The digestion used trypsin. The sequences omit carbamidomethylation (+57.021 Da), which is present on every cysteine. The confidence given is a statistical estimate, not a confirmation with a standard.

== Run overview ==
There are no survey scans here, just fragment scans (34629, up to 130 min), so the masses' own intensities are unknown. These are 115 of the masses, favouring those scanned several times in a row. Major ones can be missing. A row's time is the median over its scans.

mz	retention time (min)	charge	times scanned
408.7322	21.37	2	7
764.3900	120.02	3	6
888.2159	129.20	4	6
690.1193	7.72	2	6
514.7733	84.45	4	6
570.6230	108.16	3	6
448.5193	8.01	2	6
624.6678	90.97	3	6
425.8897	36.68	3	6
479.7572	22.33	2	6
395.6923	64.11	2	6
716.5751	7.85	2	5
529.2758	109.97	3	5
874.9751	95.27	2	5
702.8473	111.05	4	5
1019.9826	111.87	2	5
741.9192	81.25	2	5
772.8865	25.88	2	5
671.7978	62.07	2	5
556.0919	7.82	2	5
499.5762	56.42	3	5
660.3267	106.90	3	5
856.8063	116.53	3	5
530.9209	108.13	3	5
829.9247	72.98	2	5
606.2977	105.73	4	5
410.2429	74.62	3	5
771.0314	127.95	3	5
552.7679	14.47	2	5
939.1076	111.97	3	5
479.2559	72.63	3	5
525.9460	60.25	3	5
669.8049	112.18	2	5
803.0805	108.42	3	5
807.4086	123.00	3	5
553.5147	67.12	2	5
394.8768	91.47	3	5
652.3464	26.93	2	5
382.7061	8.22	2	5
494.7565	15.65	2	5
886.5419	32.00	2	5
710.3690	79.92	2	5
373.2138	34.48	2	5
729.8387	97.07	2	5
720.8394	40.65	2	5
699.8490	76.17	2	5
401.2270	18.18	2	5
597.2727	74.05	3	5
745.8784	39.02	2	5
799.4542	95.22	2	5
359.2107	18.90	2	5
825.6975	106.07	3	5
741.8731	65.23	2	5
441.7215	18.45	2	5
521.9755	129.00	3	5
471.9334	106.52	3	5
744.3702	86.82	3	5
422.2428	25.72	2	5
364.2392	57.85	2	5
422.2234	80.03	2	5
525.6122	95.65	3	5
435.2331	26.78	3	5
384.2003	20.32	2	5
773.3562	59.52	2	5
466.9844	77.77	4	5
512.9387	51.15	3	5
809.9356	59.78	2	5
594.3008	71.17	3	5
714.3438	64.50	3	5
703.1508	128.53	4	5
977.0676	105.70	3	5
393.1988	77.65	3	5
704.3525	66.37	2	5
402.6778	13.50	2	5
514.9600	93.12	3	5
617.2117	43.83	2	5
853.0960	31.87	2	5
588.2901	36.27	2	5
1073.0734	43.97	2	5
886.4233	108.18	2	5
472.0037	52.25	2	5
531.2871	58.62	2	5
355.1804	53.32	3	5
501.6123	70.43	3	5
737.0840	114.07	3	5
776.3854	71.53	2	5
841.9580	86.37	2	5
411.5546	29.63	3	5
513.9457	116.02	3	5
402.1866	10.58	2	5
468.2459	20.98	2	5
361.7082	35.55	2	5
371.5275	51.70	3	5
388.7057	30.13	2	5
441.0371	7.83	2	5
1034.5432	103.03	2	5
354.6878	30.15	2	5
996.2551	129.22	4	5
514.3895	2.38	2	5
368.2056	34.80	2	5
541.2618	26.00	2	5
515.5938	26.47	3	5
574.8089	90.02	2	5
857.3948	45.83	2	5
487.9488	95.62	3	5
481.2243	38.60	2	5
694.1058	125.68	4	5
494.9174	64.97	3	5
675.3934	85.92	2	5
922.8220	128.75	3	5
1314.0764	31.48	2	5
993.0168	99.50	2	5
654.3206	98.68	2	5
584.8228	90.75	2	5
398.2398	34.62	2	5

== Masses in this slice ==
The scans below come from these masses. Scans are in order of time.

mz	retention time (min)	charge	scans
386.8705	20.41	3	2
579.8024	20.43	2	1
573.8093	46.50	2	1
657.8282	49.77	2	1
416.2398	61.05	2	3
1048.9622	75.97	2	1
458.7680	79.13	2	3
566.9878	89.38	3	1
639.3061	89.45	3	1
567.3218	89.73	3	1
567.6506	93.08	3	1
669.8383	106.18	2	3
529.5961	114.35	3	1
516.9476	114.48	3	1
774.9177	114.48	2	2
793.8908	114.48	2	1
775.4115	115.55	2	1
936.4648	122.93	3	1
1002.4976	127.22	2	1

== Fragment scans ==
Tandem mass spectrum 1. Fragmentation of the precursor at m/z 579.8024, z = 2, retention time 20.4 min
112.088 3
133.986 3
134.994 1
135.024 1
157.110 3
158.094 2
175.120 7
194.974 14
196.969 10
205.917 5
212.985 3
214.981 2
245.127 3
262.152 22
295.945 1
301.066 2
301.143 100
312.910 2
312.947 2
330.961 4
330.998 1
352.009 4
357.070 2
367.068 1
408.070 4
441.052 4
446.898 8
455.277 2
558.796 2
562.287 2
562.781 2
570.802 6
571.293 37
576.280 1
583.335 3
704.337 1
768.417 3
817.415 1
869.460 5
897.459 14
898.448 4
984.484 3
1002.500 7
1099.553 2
Fragment assignments: [(175.120, "y_1"), (262.152, "y_2"), (576.280, "y_5"), (704.337, "y_6"), (817.415, "y_7"), (1002.500, "y_9"), (455.277, "b_4"), (583.335, "b_5"), (768.417, "b_7"), (897.459, "b_8"), (984.484, "b_9"), (157.110, "y_1-H2O"), (158.094, "y_1-NH3"), (245.127, "y_2-NH3"), (869.460, "a_8"), (570.802, "p-H2O^2"), (571.293, "p-NH3^2"), (112.088, "R-NH3 immonium")]
Top candidate: RGQIQGQESR - 0.99

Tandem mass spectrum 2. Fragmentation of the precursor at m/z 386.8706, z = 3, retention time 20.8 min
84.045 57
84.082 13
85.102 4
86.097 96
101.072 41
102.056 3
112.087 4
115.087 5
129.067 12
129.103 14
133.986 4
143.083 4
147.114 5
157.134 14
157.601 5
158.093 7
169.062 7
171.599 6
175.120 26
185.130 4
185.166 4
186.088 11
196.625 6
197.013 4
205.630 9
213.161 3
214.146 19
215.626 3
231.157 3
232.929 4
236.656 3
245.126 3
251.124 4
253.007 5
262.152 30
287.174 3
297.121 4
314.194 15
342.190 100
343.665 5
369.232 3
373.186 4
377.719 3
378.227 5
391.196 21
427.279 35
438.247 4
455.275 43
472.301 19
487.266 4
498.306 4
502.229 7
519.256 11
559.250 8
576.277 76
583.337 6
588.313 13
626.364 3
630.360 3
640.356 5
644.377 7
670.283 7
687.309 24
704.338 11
Same neutral mass as scan 1, in a different charge state and at about the same time. Recurring here: scan 1's b_4, b_5, y_1, y_2, y_5 and y_6.
Fragment assignments: [(175.120, "y_1"), (262.152, "y_2"), (391.196, "y_3"), (519.256, "y_4"), (576.277, "y_5"), (704.338, "y_6"), (342.190, "b_3"), (171.599, "b_3^2"), (455.275, "b_4"), (583.337, "b_5"), (640.356, "b_6"), (158.093, "y_1-NH3"), (245.126, "y_2-NH3"), (373.186, "y_3-H2O"), (502.229, "y_4-NH3"), (251.124, "y_4-H2O^2"), (559.250, "y_5-NH3"), (687.309, "y_6-NH3"), (343.665, "y_6-H2O^2"), (438.247, "b_4-NH3"), (314.194, "a_3"), (427.279, "a_4"), (186.088, "int(GQ)"), (84.045, "E-H2O immonium"), (86.097, "L/I immonium"), (101.072, "Q immonium"), (102.056, "E immonium"), (112.087, "R-NH3 immonium")]
Top candidate: RGQIQGQESR - 0.99

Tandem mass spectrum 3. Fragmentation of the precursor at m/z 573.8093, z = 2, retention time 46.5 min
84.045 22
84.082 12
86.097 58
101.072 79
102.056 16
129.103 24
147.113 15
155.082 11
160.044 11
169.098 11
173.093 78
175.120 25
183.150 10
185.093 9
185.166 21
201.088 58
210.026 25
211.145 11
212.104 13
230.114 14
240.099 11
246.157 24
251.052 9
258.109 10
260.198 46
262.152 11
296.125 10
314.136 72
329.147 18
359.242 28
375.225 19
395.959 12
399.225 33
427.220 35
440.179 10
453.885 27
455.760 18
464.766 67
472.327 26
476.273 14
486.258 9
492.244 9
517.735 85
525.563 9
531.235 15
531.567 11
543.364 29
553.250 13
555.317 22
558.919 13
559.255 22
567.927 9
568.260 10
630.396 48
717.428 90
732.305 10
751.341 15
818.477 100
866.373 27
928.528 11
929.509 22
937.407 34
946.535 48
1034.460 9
Fragment assignments: [(175.120, "y_1"), (246.157, "y_2"), (359.242, "y_3"), (472.327, "y_4"), (543.364, "y_5"), (630.396, "y_6"), (717.428, "y_7"), (818.477, "y_8"), (946.535, "y_9"), (201.088, "b_2"), (329.147, "b_3"), (928.528, "y_9-H2O"), (929.509, "y_9-NH3"), (464.766, "y_9-H2O^2"), (173.093, "a_2"), (212.104, "int(QT-H2O)"), (230.114, "int(QT)"), (240.099, "int(EQ-H2O)"), (258.109, "int(EQ)"), (84.045, "E-H2O immonium"), (86.097, "L/I immonium"), (101.072, "Q immonium"), (102.056, "E immonium")]
Top candidate: AEQTSSALLAR - 0.99
Likely interfering peptide: LPADCVTESR/2 at m/z 574.28, with b_2 211.145, y_2 262.152, y_4 492.244, y_6 751.341, y_7 866.373, y_8 937.407, y_9 1034.460

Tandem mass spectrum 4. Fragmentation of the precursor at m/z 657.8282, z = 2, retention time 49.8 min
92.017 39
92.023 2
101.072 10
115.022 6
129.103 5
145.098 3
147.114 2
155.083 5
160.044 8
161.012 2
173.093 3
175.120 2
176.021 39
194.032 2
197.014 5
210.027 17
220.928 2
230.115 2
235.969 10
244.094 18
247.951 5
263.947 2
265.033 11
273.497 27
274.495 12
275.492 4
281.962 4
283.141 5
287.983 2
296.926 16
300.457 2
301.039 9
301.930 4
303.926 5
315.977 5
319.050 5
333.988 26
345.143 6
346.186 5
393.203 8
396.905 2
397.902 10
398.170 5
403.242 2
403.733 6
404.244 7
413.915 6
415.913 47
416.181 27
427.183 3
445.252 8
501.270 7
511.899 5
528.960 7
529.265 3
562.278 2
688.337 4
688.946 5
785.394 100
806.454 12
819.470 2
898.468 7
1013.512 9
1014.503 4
Fragment assignments: [(175.120, "y_1"), (346.186, "y_4"), (445.252, "y_5"), (688.337, "y_7"), (785.394, "y_8"), (393.203, "y_8^2"), (1013.512, "y_10"), (173.093, "b_2"), (416.181, "b_4"), (529.265, "b_5"), (562.278, "y_11-H2O^2"), (155.083, "b_2-H2O"), (283.141, "b_3-H2O"), (398.170, "b_4-H2O"), (145.098, "a_2"), (501.270, "a_5"), (345.143, "int(TQD)"), (101.072, "Q immonium")]
Top candidate: ATQDIPQDVGGGR isolated at M+1 - 0.99

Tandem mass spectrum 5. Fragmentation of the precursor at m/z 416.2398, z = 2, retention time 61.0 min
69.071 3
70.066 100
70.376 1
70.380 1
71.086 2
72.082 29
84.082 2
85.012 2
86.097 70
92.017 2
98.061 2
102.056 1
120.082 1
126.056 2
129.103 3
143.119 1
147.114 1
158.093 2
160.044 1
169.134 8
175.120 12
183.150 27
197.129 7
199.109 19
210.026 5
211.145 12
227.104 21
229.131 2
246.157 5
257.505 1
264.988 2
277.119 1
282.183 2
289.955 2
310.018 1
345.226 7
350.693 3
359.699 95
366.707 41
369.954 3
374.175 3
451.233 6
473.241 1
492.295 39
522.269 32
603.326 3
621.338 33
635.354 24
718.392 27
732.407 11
Fragment assignments: [(175.120, "y_1"), (246.157, "y_2"), (345.226, "y_3"), (492.295, "y_4"), (621.338, "y_5"), (718.392, "y_6"), (359.699, "y_6^2"), (211.145, "b_2"), (158.093, "y_1-NH3"), (229.131, "y_2-NH3"), (603.326, "y_5-H2O"), (350.693, "y_6-H2O^2"), (183.150, "a_2"), (199.109, "int(PE-CO)"), (227.104, "int(PE)"), (277.119, "int(EF)"), (374.175, "int(PEF)"), (473.241, "int(PEFV)"), (70.066, "P immonium"), (72.082, "V immonium"), (86.097, "L/I immonium"), (102.056, "E immonium"), (120.082, "F immonium")]
Top candidate: IPEFVAR - 0.99
Likely interfering peptide: VPLAFER/2 at m/z 416.24, with b_2 197.129, y_3 451.233, y_4 522.269, y_5 635.354, y_6 732.407

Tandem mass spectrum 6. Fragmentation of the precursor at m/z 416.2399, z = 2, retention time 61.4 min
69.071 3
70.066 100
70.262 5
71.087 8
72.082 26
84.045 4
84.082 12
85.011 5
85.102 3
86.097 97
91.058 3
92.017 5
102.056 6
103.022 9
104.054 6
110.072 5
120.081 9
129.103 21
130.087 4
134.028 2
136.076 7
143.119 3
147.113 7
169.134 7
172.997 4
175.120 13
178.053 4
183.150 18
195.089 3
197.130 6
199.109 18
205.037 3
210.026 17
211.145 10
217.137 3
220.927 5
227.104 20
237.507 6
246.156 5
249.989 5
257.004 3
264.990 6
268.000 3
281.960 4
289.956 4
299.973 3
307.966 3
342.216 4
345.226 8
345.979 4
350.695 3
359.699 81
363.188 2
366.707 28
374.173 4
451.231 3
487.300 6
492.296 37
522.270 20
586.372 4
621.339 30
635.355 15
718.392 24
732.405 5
The same precursor as scan 5 and at about the same time. The peaks in common include that scan's b_2, y_1, y_2, y_3, y_4, y_5, y_6 and y_6^2.
Fragment assignments: [(175.120, "y_1"), (246.156, "y_2"), (345.226, "y_3"), (492.296, "y_4"), (621.339, "y_5"), (718.392, "y_6"), (359.699, "y_6^2"), (211.145, "b_2"), (350.695, "y_6-H2O^2"), (183.150, "a_2"), (199.109, "int(PE-CO)"), (227.104, "int(PE)"), (374.173, "int(PEF)"), (70.066, "P immonium"), (72.082, "V immonium"), (84.045, "E-H2O immonium"), (86.097, "L/I immonium"), (102.056, "E immonium"), (120.081, "F immonium")]
Top candidate: IPEFVAR - 0.99

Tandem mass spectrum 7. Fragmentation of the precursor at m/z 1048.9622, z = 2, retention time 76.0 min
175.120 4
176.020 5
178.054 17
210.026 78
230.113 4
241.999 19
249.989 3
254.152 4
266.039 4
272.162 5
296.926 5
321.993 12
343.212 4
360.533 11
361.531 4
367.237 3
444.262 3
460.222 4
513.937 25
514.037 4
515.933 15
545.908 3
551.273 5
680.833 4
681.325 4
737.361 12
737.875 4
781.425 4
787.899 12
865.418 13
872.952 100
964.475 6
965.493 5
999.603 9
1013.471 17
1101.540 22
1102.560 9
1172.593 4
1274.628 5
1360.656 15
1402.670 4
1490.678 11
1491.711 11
Fragment assignments: none
Top candidate: unassigned

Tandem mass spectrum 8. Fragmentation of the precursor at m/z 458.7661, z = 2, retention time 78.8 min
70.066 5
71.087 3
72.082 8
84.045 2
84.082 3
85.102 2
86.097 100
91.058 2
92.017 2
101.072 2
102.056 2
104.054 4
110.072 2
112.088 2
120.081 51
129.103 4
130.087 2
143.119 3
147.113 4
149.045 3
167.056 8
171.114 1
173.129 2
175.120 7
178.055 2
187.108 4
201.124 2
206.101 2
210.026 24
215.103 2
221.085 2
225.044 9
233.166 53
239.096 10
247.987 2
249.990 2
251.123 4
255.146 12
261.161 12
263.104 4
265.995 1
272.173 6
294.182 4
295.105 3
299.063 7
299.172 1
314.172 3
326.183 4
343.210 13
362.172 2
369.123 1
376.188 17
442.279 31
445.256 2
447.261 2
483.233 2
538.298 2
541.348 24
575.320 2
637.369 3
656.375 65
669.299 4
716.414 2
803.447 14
Fragment assignments: [(175.120, "y_1"), (272.173, "y_2"), (343.210, "y_3"), (442.279, "y_4"), (541.348, "y_5"), (656.375, "y_6"), (803.447, "y_7"), (261.161, "b_2"), (376.188, "b_3"), (255.146, "y_2-NH3"), (326.183, "y_3-NH3"), (233.166, "a_2"), (143.119, "int(VA-CO)"), (171.114, "int(VA)"), (187.108, "int(DV-CO)"), (215.103, "int(DV)"), (263.104, "int(FD)"), (314.172, "int(DVV)"), (362.172, "int(FDV)"), (70.066, "P immonium"), (72.082, "V immonium"), (86.097, "L/I immonium"), (112.088, "R-NH3 immonium"), (120.081, "F immonium")]
Top candidate: LFDVVAPR - 0.99

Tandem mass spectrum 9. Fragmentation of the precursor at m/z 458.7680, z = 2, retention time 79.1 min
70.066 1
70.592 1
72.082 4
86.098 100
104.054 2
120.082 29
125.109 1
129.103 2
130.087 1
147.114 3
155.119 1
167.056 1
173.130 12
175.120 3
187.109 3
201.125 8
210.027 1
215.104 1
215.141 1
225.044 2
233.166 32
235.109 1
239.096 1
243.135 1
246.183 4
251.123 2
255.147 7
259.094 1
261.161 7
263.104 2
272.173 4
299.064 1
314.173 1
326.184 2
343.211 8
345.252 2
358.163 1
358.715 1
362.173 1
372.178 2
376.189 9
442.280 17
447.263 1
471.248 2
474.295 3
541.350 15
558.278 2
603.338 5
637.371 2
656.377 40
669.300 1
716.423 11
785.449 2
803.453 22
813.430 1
Same precursor as scan 8 and at about the same time. Shared peaks include scan 8's b_3, y_1, y_2, y_3, y_4, y_5, y_6 and y_7.
Fragment assignments: [(175.120, "y_1"), (272.173, "y_2"), (343.211, "y_3"), (442.280, "y_4"), (541.350, "y_5"), (656.377, "y_6"), (803.453, "y_7"), (261.161, "b_2"), (376.189, "b_3"), (255.147, "y_2-NH3"), (326.184, "y_3-NH3"), (233.166, "a_2"), (187.109, "int(DV-CO)"), (215.104, "int(DV)"), (235.109, "int(FD-CO)"), (263.104, "int(FD)"), (314.173, "int(DVV)"), (362.173, "int(FDV)"), (70.066, "P immonium"), (72.082, "V immonium"), (86.098, "L/I immonium"), (120.082, "F immonium")]
Top candidate: LFDVVAPR - 0.99
Likely interfering peptide: LSLEEVVK/2 at m/z 458.77, with y_1 147.114, b_2 201.125, y_2 246.183, y_3 345.252, y_4 474.295, y_5 603.338, y_6 716.423

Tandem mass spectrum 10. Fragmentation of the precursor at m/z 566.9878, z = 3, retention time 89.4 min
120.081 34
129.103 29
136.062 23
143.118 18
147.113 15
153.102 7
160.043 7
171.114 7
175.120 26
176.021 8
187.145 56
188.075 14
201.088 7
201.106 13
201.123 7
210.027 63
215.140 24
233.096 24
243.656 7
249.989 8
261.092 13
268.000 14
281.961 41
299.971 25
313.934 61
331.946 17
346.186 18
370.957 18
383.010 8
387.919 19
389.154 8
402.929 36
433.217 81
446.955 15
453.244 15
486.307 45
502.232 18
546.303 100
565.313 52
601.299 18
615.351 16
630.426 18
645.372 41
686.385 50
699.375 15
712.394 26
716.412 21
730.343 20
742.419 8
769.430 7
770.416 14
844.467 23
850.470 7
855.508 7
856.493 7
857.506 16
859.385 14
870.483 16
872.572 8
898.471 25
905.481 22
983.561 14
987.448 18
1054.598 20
Fragment assignments: [(175.120, "y_1"), (346.186, "y_3"), (433.217, "y_4"), (546.303, "y_5"), (645.372, "y_6"), (716.412, "y_7"), (844.467, "y_9"), (215.140, "b_2"), (742.419, "b_7"), (855.508, "b_8"), (983.561, "b_10"), (1054.598, "b_11"), (699.375, "y_7-NH3"), (769.430, "y_8-H2O"), (770.416, "y_8-NH3"), (187.145, "a_2")]
Top candidate: TINDKGLIGAAVLSGNR - 0.99
Likely interfering peptide: SREEVEEQFGGLYR/3 at m/z 566.94, with b_4 502.232, y_5 565.313, b_5 601.299, b_6 730.343, b_7 859.385, b_8 987.448

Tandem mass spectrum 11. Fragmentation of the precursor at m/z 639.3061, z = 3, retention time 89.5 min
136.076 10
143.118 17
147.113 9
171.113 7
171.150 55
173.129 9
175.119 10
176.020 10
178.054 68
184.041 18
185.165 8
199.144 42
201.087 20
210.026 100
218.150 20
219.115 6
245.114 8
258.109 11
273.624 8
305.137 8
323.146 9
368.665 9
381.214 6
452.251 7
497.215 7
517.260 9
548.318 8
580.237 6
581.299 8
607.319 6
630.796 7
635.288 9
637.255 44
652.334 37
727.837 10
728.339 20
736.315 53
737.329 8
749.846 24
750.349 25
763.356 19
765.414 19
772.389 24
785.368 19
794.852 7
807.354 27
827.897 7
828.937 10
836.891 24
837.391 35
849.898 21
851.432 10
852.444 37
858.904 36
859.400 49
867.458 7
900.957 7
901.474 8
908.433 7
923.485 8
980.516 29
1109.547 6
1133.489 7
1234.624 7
Fragment assignments: [(147.113, "y_1"), (218.150, "y_2"), (381.214, "y_3"), (452.251, "y_4"), (581.299, "y_5"), (652.334, "y_6"), (765.414, "y_7"), (852.444, "y_8"), (923.485, "y_9"), (980.516, "y_10"), (1109.547, "y_11"), (323.146, "b_3"), (580.237, "b_5"), (637.255, "b_6"), (736.315, "b_7"), (368.665, "b_7^2"), (807.354, "b_8"), (497.215, "b_10^2"), (305.137, "b_3-H2O"), (1133.489, "b_12-H2O"), (258.109, "int(AEG)"), (136.076, "Y immonium")]
Top candidate: HANPCGVAEGASLAEAYAK - 0.99

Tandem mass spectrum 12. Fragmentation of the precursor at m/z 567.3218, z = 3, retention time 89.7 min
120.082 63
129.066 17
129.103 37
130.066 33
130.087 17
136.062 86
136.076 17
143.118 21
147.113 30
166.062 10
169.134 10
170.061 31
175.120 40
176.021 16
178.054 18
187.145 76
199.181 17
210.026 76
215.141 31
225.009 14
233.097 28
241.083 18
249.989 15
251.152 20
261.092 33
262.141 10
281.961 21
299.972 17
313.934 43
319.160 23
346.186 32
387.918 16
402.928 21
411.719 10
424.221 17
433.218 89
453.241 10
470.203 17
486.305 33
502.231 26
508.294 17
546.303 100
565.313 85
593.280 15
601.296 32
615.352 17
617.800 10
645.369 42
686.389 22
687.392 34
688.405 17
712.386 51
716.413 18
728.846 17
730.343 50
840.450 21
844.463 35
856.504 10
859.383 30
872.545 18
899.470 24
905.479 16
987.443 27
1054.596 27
Fragment assignments: [(175.120, "y_1"), (346.186, "y_3"), (433.218, "y_4"), (546.303, "y_5"), (645.369, "y_6"), (716.413, "y_7"), (844.463, "y_9"), (215.141, "b_2"), (1054.596, "b_11"), (187.145, "a_2")]
Top candidate: TINDKGLIGAAVLSGNR isolated at M+1 - 0.99

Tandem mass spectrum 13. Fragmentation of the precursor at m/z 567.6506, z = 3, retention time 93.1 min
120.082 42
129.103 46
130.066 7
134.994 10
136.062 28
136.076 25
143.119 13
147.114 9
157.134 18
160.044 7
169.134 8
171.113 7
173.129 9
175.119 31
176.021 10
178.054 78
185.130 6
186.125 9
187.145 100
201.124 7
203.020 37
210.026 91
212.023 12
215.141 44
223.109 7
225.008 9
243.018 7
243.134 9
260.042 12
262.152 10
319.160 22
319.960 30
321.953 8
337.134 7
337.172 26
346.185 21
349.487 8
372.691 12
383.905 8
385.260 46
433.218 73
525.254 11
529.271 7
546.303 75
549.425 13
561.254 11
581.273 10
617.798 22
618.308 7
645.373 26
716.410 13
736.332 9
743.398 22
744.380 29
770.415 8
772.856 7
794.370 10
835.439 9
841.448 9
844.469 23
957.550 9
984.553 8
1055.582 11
Fragment assignments: [(175.119, "y_1"), (346.185, "y_3"), (433.218, "y_4"), (546.303, "y_5"), (645.373, "y_6"), (716.410, "y_7"), (844.469, "y_9"), (957.550, "y_10"), (215.141, "b_2"), (743.398, "b_7"), (1055.582, "b_11"), (529.271, "y_5-NH3"), (770.415, "y_8-NH3"), (187.145, "a_2")]
Top candidate: TIN(deam)DKGLIGAAVLSGNR isolated at M+1 - 0.90

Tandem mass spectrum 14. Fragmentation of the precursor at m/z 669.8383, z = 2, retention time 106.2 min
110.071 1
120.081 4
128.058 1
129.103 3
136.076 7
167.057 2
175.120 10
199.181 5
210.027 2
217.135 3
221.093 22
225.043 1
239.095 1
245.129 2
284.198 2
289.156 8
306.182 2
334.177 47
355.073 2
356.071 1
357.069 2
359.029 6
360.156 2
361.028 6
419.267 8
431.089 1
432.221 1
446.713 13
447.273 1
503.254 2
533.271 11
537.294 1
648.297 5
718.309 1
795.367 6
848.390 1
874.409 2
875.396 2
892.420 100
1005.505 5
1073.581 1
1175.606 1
Fragment assignments: [(175.120, "y_1"), (432.221, "y_4"), (533.271, "y_5"), (648.297, "y_6"), (795.367, "y_7"), (892.420, "y_8"), (446.713, "y_8^2"), (1005.505, "y_9"), (503.254, "y_9^2"), (1175.606, "y_11"), (221.093, "b_2"), (334.177, "b_3"), (874.409, "y_8-H2O"), (875.396, "y_8-NH3"), (306.182, "a_3"), (217.135, "int(PF-CO)"), (245.129, "int(PF)"), (284.198, "int(GLI)"), (360.156, "int(PFD)"), (120.081, "F immonium"), (136.076, "Y immonium")]
Top candidate: YGLIPFDTAADR - 0.99

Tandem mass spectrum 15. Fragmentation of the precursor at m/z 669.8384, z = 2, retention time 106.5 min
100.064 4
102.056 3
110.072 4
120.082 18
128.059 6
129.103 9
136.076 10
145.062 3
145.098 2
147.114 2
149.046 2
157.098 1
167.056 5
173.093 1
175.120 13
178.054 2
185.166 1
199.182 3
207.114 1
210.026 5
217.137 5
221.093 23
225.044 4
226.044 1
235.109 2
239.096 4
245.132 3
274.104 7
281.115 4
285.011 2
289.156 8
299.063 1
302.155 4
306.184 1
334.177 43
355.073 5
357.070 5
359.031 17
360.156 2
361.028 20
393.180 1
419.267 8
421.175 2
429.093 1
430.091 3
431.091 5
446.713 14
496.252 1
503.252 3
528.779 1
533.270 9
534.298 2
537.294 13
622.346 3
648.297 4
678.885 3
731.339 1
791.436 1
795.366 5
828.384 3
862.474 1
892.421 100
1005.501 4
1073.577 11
The same precursor as scan 14 and at about the same time. The peaks in common include scan 14's y_1, y_5, y_6, y_7, y_8, y_8^2, y_9 and y_9^2.
Fragment assignments: [(175.120, "y_1"), (533.270, "y_5"), (648.297, "y_6"), (795.366, "y_7"), (892.421, "y_8"), (446.713, "y_8^2"), (1005.501, "y_9"), (503.252, "y_9^2"), (221.093, "b_2"), (334.177, "b_3"), (306.184, "a_3"), (145.098, "int(TA-CO)"), (173.093, "int(TA)"), (360.156, "int(PFD)"), (120.082, "F immonium"), (136.076, "Y immonium")]
Top candidate: YGLIPFDTAADR - 0.99

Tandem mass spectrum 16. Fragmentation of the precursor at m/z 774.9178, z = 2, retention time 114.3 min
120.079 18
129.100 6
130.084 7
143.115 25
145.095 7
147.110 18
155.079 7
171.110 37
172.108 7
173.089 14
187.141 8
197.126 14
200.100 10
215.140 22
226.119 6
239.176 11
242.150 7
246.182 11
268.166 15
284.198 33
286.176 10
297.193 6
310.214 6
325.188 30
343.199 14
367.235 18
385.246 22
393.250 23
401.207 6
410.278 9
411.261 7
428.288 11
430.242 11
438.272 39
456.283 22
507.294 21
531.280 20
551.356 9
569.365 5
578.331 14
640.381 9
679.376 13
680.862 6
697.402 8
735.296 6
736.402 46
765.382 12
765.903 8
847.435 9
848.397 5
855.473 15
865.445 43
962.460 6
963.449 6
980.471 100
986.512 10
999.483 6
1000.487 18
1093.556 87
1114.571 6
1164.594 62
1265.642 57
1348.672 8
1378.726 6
Fragment assignments: [(246.182, "y_2"), (393.250, "y_3"), (507.294, "y_4"), (578.331, "y_5"), (679.376, "y_6"), (736.402, "y_7"), (865.445, "y_8"), (980.471, "y_9"), (1093.556, "y_10"), (1164.594, "y_11"), (1265.642, "y_12"), (1378.726, "y_13"), (284.198, "b_3"), (385.246, "b_4"), (456.283, "b_5"), (569.365, "b_6"), (847.435, "y_8-H2O"), (962.460, "y_9-H2O"), (963.449, "y_9-NH3"), (680.862, "y_13-H2O^2"), (367.235, "b_4-H2O"), (438.272, "b_5-H2O"), (551.356, "b_6-H2O"), (428.288, "a_5"), (215.140, "int(LT)"), (268.166, "int(LTA-H2O)"), (286.176, "int(LTA)"), (401.207, "int(TALD)")]
Top candidate: GLLTALDEGTANFVK - 0.99
Likely interfering peptide: IVSWATAGVDPQIMGTGPIPASR/3 at m/z 775.41, with y_4 430.242, y_6 640.381, y_7 697.402, y_9 855.473, y_10 986.512

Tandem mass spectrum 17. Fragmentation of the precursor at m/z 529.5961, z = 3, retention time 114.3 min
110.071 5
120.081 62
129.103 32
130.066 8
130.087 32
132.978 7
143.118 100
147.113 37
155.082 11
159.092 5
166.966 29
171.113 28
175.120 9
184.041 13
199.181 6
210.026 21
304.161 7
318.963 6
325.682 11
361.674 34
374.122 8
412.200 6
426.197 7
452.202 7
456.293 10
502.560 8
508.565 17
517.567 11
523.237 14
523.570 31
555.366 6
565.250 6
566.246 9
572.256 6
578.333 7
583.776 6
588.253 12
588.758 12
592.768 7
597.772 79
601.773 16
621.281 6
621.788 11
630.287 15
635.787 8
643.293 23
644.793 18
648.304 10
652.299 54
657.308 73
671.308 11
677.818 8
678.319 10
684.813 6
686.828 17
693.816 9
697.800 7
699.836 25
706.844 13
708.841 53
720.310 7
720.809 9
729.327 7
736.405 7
Fragment assignments: [(147.113, "y_1"), (578.333, "y_5"), (736.405, "y_7"), (452.202, "y_8^2"), (601.773, "y_11^2"), (652.299, "y_12^2"), (708.841, "y_13^2"), (171.113, "b_2"), (129.103, "y_1-H2O"), (130.087, "y_1-NH3"), (592.768, "y_11-H2O^2"), (643.293, "y_12-H2O^2"), (699.836, "y_13-H2O^2"), (143.118, "a_2"), (120.081, "F immonium")]
Top candidate: GLLTALDEGTANFVK with a calcium ion in place of two protons (+37.947 Da) (unlocalised) - 0.90

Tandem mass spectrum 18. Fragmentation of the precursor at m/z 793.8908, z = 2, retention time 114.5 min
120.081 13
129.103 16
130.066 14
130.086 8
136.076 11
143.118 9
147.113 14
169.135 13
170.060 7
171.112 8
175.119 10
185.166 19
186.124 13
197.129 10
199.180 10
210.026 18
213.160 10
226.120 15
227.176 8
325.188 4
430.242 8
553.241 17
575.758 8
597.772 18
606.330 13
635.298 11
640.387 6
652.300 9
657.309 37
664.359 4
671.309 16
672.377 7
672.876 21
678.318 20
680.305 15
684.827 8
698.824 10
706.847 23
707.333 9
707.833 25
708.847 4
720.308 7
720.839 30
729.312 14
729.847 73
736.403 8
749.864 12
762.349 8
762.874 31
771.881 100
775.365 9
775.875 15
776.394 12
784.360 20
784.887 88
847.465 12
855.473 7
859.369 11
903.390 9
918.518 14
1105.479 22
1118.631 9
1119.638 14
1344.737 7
Fragment assignments: [(147.113, "y_1"), (736.403, "y_7"), (903.390, "y_8"), (652.300, "y_12^2"), (708.847, "y_13^2"), (171.112, "b_2"), (129.103, "y_1-H2O"), (130.086, "y_1-NH3"), (143.118, "a_2"), (784.887, "p-H2O^2"), (120.081, "F immonium")]
Top candidate: GLLTALDEGTANFVK, carrying a calcium ion in place of two protons (+37.947 Da) at an undetermined site - 0.40

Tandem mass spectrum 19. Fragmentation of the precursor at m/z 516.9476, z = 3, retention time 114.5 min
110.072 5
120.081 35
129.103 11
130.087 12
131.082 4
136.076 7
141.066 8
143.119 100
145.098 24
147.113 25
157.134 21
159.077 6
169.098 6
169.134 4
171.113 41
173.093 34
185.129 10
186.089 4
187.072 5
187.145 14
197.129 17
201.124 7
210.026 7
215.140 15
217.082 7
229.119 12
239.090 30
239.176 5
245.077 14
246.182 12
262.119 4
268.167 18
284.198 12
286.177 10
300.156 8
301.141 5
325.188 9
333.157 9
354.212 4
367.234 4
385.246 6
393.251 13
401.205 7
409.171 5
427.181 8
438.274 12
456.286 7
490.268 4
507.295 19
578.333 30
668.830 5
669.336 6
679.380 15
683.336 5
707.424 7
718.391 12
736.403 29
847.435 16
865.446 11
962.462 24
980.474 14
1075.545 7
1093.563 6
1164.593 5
The same neutral mass as scan 16, at another charge and at about the same time. Recurring here: scan 16's y_4, y_5, y_6, y_7, y_8, y_9, y_10 and y_11.
Fragment assignments: [(147.113, "y_1"), (246.182, "y_2"), (393.251, "y_3"), (197.129, "y_3^2"), (507.295, "y_4"), (578.333, "y_5"), (679.380, "y_6"), (736.403, "y_7"), (865.446, "y_8"), (980.474, "y_9"), (1093.563, "y_10"), (1164.593, "y_11"), (171.113, "b_2"), (284.198, "b_3"), (385.246, "b_4"), (456.286, "b_5"), (129.103, "y_1-H2O"), (130.087, "y_1-NH3"), (490.268, "y_4-NH3"), (718.391, "y_7-H2O"), (847.435, "y_8-H2O"), (962.462, "y_9-H2O"), (1075.545, "y_10-H2O"), (367.234, "b_4-H2O"), (438.274, "b_5-H2O"), (143.119, "a_2"), (131.082, "int(GT-CO)"), (141.066, "int(GT-H2O)"), (145.098, "int(TA-CO)"), (157.134, "int(AL-CO)"), (159.077, "int(GT)"), (173.093, "int(TA)"), (185.129, "int(AL)"), (186.089, "int(AN)"), (187.072, "int(EG)"), (187.145, "int(LT-CO)"), (201.124, "int(LD-CO)"), (215.140, "int(LT)"), (217.082, "int(DE-CO)"), (229.119, "int(LD)"), (245.077, "int(DE)"), (262.119, "int(NF)"), (268.167, "int(LTA-H2O)"), (286.177, "int(LTA)"), (300.156, "int(ALD)"), (333.157, "int(ANF)"), (401.205, "int(TALD)"), (120.081, "F immonium")]
Top candidate: GLLTALDEGTANFVK - 0.99

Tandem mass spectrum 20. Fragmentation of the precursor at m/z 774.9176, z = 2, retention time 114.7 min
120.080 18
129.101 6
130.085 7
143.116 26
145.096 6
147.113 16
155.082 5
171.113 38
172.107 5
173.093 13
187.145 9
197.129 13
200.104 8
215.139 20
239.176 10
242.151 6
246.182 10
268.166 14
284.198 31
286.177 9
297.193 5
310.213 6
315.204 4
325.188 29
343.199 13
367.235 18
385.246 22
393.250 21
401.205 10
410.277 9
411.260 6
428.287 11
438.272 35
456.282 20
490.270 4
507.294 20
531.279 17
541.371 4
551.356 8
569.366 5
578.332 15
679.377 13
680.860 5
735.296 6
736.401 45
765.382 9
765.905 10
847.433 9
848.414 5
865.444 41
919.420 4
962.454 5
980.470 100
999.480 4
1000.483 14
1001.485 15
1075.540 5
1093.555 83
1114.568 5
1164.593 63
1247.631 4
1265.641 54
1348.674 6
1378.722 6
The same neutral mass as scan 19, at another charge and at about the same time. The peaks in common include scan 19's y_4, y_5, y_6, y_7, y_8, y_9, y_10 and y_11.
Fragment assignments: [(147.113, "y_1"), (246.182, "y_2"), (393.250, "y_3"), (507.294, "y_4"), (578.332, "y_5"), (679.377, "y_6"), (736.401, "y_7"), (865.444, "y_8"), (980.470, "y_9"), (1093.555, "y_10"), (1164.593, "y_11"), (1265.641, "y_12"), (1378.722, "y_13"), (171.113, "b_2"), (284.198, "b_3"), (385.246, "b_4"), (456.282, "b_5"), (569.366, "b_6"), (129.101, "y_1-H2O"), (130.085, "y_1-NH3"), (490.270, "y_4-NH3"), (847.433, "y_8-H2O"), (848.414, "y_8-NH3"), (962.454, "y_9-H2O"), (1075.540, "y_10-H2O"), (1247.631, "y_12-H2O"), (680.860, "y_13-H2O^2"), (367.235, "b_4-H2O"), (438.272, "b_5-H2O"), (551.356, "b_6-H2O"), (143.116, "a_2"), (428.287, "a_5"), (541.371, "a_6"), (155.082, "int(TA-H2O)"), (173.093, "int(TA)"), (187.145, "int(LT-CO)"), (197.129, "int(LT-H2O)"), (215.139, "int(LT)"), (268.166, "int(LTA-H2O)"), (286.177, "int(LTA)"), (401.205, "int(TALD)"), (120.080, "F immonium")]
Top candidate: GLLTALDEGTANFVK - 0.99

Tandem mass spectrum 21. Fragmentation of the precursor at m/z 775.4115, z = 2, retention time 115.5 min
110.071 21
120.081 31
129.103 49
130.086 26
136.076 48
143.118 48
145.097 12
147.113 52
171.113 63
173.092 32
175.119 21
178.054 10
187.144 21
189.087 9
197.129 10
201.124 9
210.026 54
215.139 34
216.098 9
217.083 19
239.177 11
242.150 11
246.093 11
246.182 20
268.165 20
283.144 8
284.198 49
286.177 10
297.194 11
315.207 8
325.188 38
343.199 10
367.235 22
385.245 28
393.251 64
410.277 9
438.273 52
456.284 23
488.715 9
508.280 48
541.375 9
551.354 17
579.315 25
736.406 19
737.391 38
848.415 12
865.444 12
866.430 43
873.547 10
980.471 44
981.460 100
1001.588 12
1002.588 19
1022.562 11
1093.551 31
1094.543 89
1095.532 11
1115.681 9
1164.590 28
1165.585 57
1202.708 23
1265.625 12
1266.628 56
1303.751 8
Relative to scan 16, the neutral mass is about 0.99 Da heavier. The peaks in common include that scan's b_3, b_4, b_5, y_2 and y_3. Shifted by that mass: scan 16's y_4 to 508.280, y_5 to 579.315, y_7 to 737.391, y_8 to 866.430, y_9 to 981.460.
Fragment assignments: [(147.113, "y_1"), (246.182, "y_2"), (393.251, "y_3"), (508.280, "y_4"), (579.315, "y_5"), (737.391, "y_7"), (866.430, "y_8"), (981.460, "y_9"), (1094.543, "y_10"), (1165.585, "y_11"), (1266.628, "y_12"), (171.113, "b_2"), (284.198, "b_3"), (385.245, "b_4"), (456.284, "b_5"), (129.103, "y_1-H2O"), (130.086, "y_1-NH3"), (848.415, "y_8-H2O"), (367.235, "b_4-H2O"), (438.273, "b_5-H2O"), (551.354, "b_6-H2O"), (143.118, "a_2"), (145.097, "int(TA-CO)"), (173.092, "int(TA)"), (187.144, "int(LT-CO)"), (197.129, "int(LT-H2O)"), (215.139, "int(LT)"), (268.165, "int(LTA-H2O)"), (286.177, "int(LTA)"), (120.081, "F immonium")]
Top candidate: GLLTALDEGTAN(deam)FVK - 0.99

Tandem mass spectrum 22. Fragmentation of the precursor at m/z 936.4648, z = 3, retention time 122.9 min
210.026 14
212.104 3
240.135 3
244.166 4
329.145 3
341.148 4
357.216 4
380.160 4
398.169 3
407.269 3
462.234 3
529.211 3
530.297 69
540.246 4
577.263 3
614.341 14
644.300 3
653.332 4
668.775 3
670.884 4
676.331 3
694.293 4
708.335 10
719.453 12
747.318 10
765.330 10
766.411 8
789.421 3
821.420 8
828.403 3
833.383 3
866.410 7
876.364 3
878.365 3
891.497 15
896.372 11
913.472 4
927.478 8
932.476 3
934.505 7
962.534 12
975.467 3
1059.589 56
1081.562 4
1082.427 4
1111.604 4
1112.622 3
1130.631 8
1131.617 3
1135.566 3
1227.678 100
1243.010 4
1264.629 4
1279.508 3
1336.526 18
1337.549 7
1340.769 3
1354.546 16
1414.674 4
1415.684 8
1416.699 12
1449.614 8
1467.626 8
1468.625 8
Fragment assignments: [(407.269, "y_3"), (719.453, "y_6"), (891.497, "y_8"), (962.534, "y_9"), (1059.589, "y_10"), (530.297, "y_10^2"), (1130.631, "y_11"), (1227.678, "y_12"), (614.341, "y_12^2"), (1340.769, "y_13"), (670.884, "y_13^2"), (329.145, "b_4"), (694.293, "b_7"), (765.330, "b_8"), (896.372, "b_9"), (1082.427, "b_11"), (1354.546, "b_15"), (1467.626, "b_16"), (1112.622, "y_11-H2O"), (398.169, "b_5-H2O"), (529.211, "b_6-H2O"), (747.318, "b_8-H2O"), (878.365, "b_9-H2O"), (1279.508, "b_14-H2O"), (1336.526, "b_15-H2O"), (1449.614, "b_16-H2O"), (240.135, "int(APA)"), (341.148, "int(PAGD)"), (540.246, "int(PAGDAQ)"), (1468.625, "b_16 iso1")]
Top candidate: EGAASMFAMGEGGTGIIPAPAGDAQILFK - 0.99

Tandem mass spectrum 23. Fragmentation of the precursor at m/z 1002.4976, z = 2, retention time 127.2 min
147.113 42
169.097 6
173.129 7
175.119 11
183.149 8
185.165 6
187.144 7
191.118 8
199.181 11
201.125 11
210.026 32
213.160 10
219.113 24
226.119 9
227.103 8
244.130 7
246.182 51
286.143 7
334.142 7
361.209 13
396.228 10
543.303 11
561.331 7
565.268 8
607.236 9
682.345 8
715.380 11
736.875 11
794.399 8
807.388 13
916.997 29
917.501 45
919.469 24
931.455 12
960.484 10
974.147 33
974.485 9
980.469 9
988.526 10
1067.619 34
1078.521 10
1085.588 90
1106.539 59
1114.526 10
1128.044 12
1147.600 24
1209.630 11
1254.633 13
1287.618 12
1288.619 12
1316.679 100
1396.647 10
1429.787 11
Fragment assignments: none
Top candidate: none found

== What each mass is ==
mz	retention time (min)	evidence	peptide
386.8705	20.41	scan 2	RGQIQGQESR
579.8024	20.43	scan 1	RGQIQGQESR
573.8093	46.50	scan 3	AEQTSSALLAR
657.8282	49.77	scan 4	ATQDIPQDVGGGR isolated at M+1
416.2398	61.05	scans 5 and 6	IPEFVAR
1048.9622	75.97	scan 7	unassigned
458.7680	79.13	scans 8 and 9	LFDVVAPR
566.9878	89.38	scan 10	TINDKGLIGAAVLSGNR
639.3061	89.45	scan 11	HANPCGVAEGASLAEAYAK
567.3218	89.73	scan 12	TINDKGLIGAAVLSGNR isolated at M+1
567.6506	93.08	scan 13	TIN(deam)DKGLIGAAVLSGNR isolated at M+1
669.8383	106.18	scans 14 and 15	YGLIPFDTAADR
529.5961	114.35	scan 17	GLLTALDEGTANFVK with a calcium ion in place of two protons (+37.947 Da) (unlocalised)
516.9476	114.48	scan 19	GLLTALDEGTANFVK
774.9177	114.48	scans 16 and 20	GLLTALDEGTANFVK
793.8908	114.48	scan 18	GLLTALDEGTANFVK and a calcium ion in place of two protons (+37.947 Da), position not fixed by the fragments (only a guess)
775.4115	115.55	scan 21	GLLTALDEGTAN(deam)FVK
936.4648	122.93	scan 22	EGAASMFAMGEGGTGIIPAPAGDAQILFK
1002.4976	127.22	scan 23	unassigned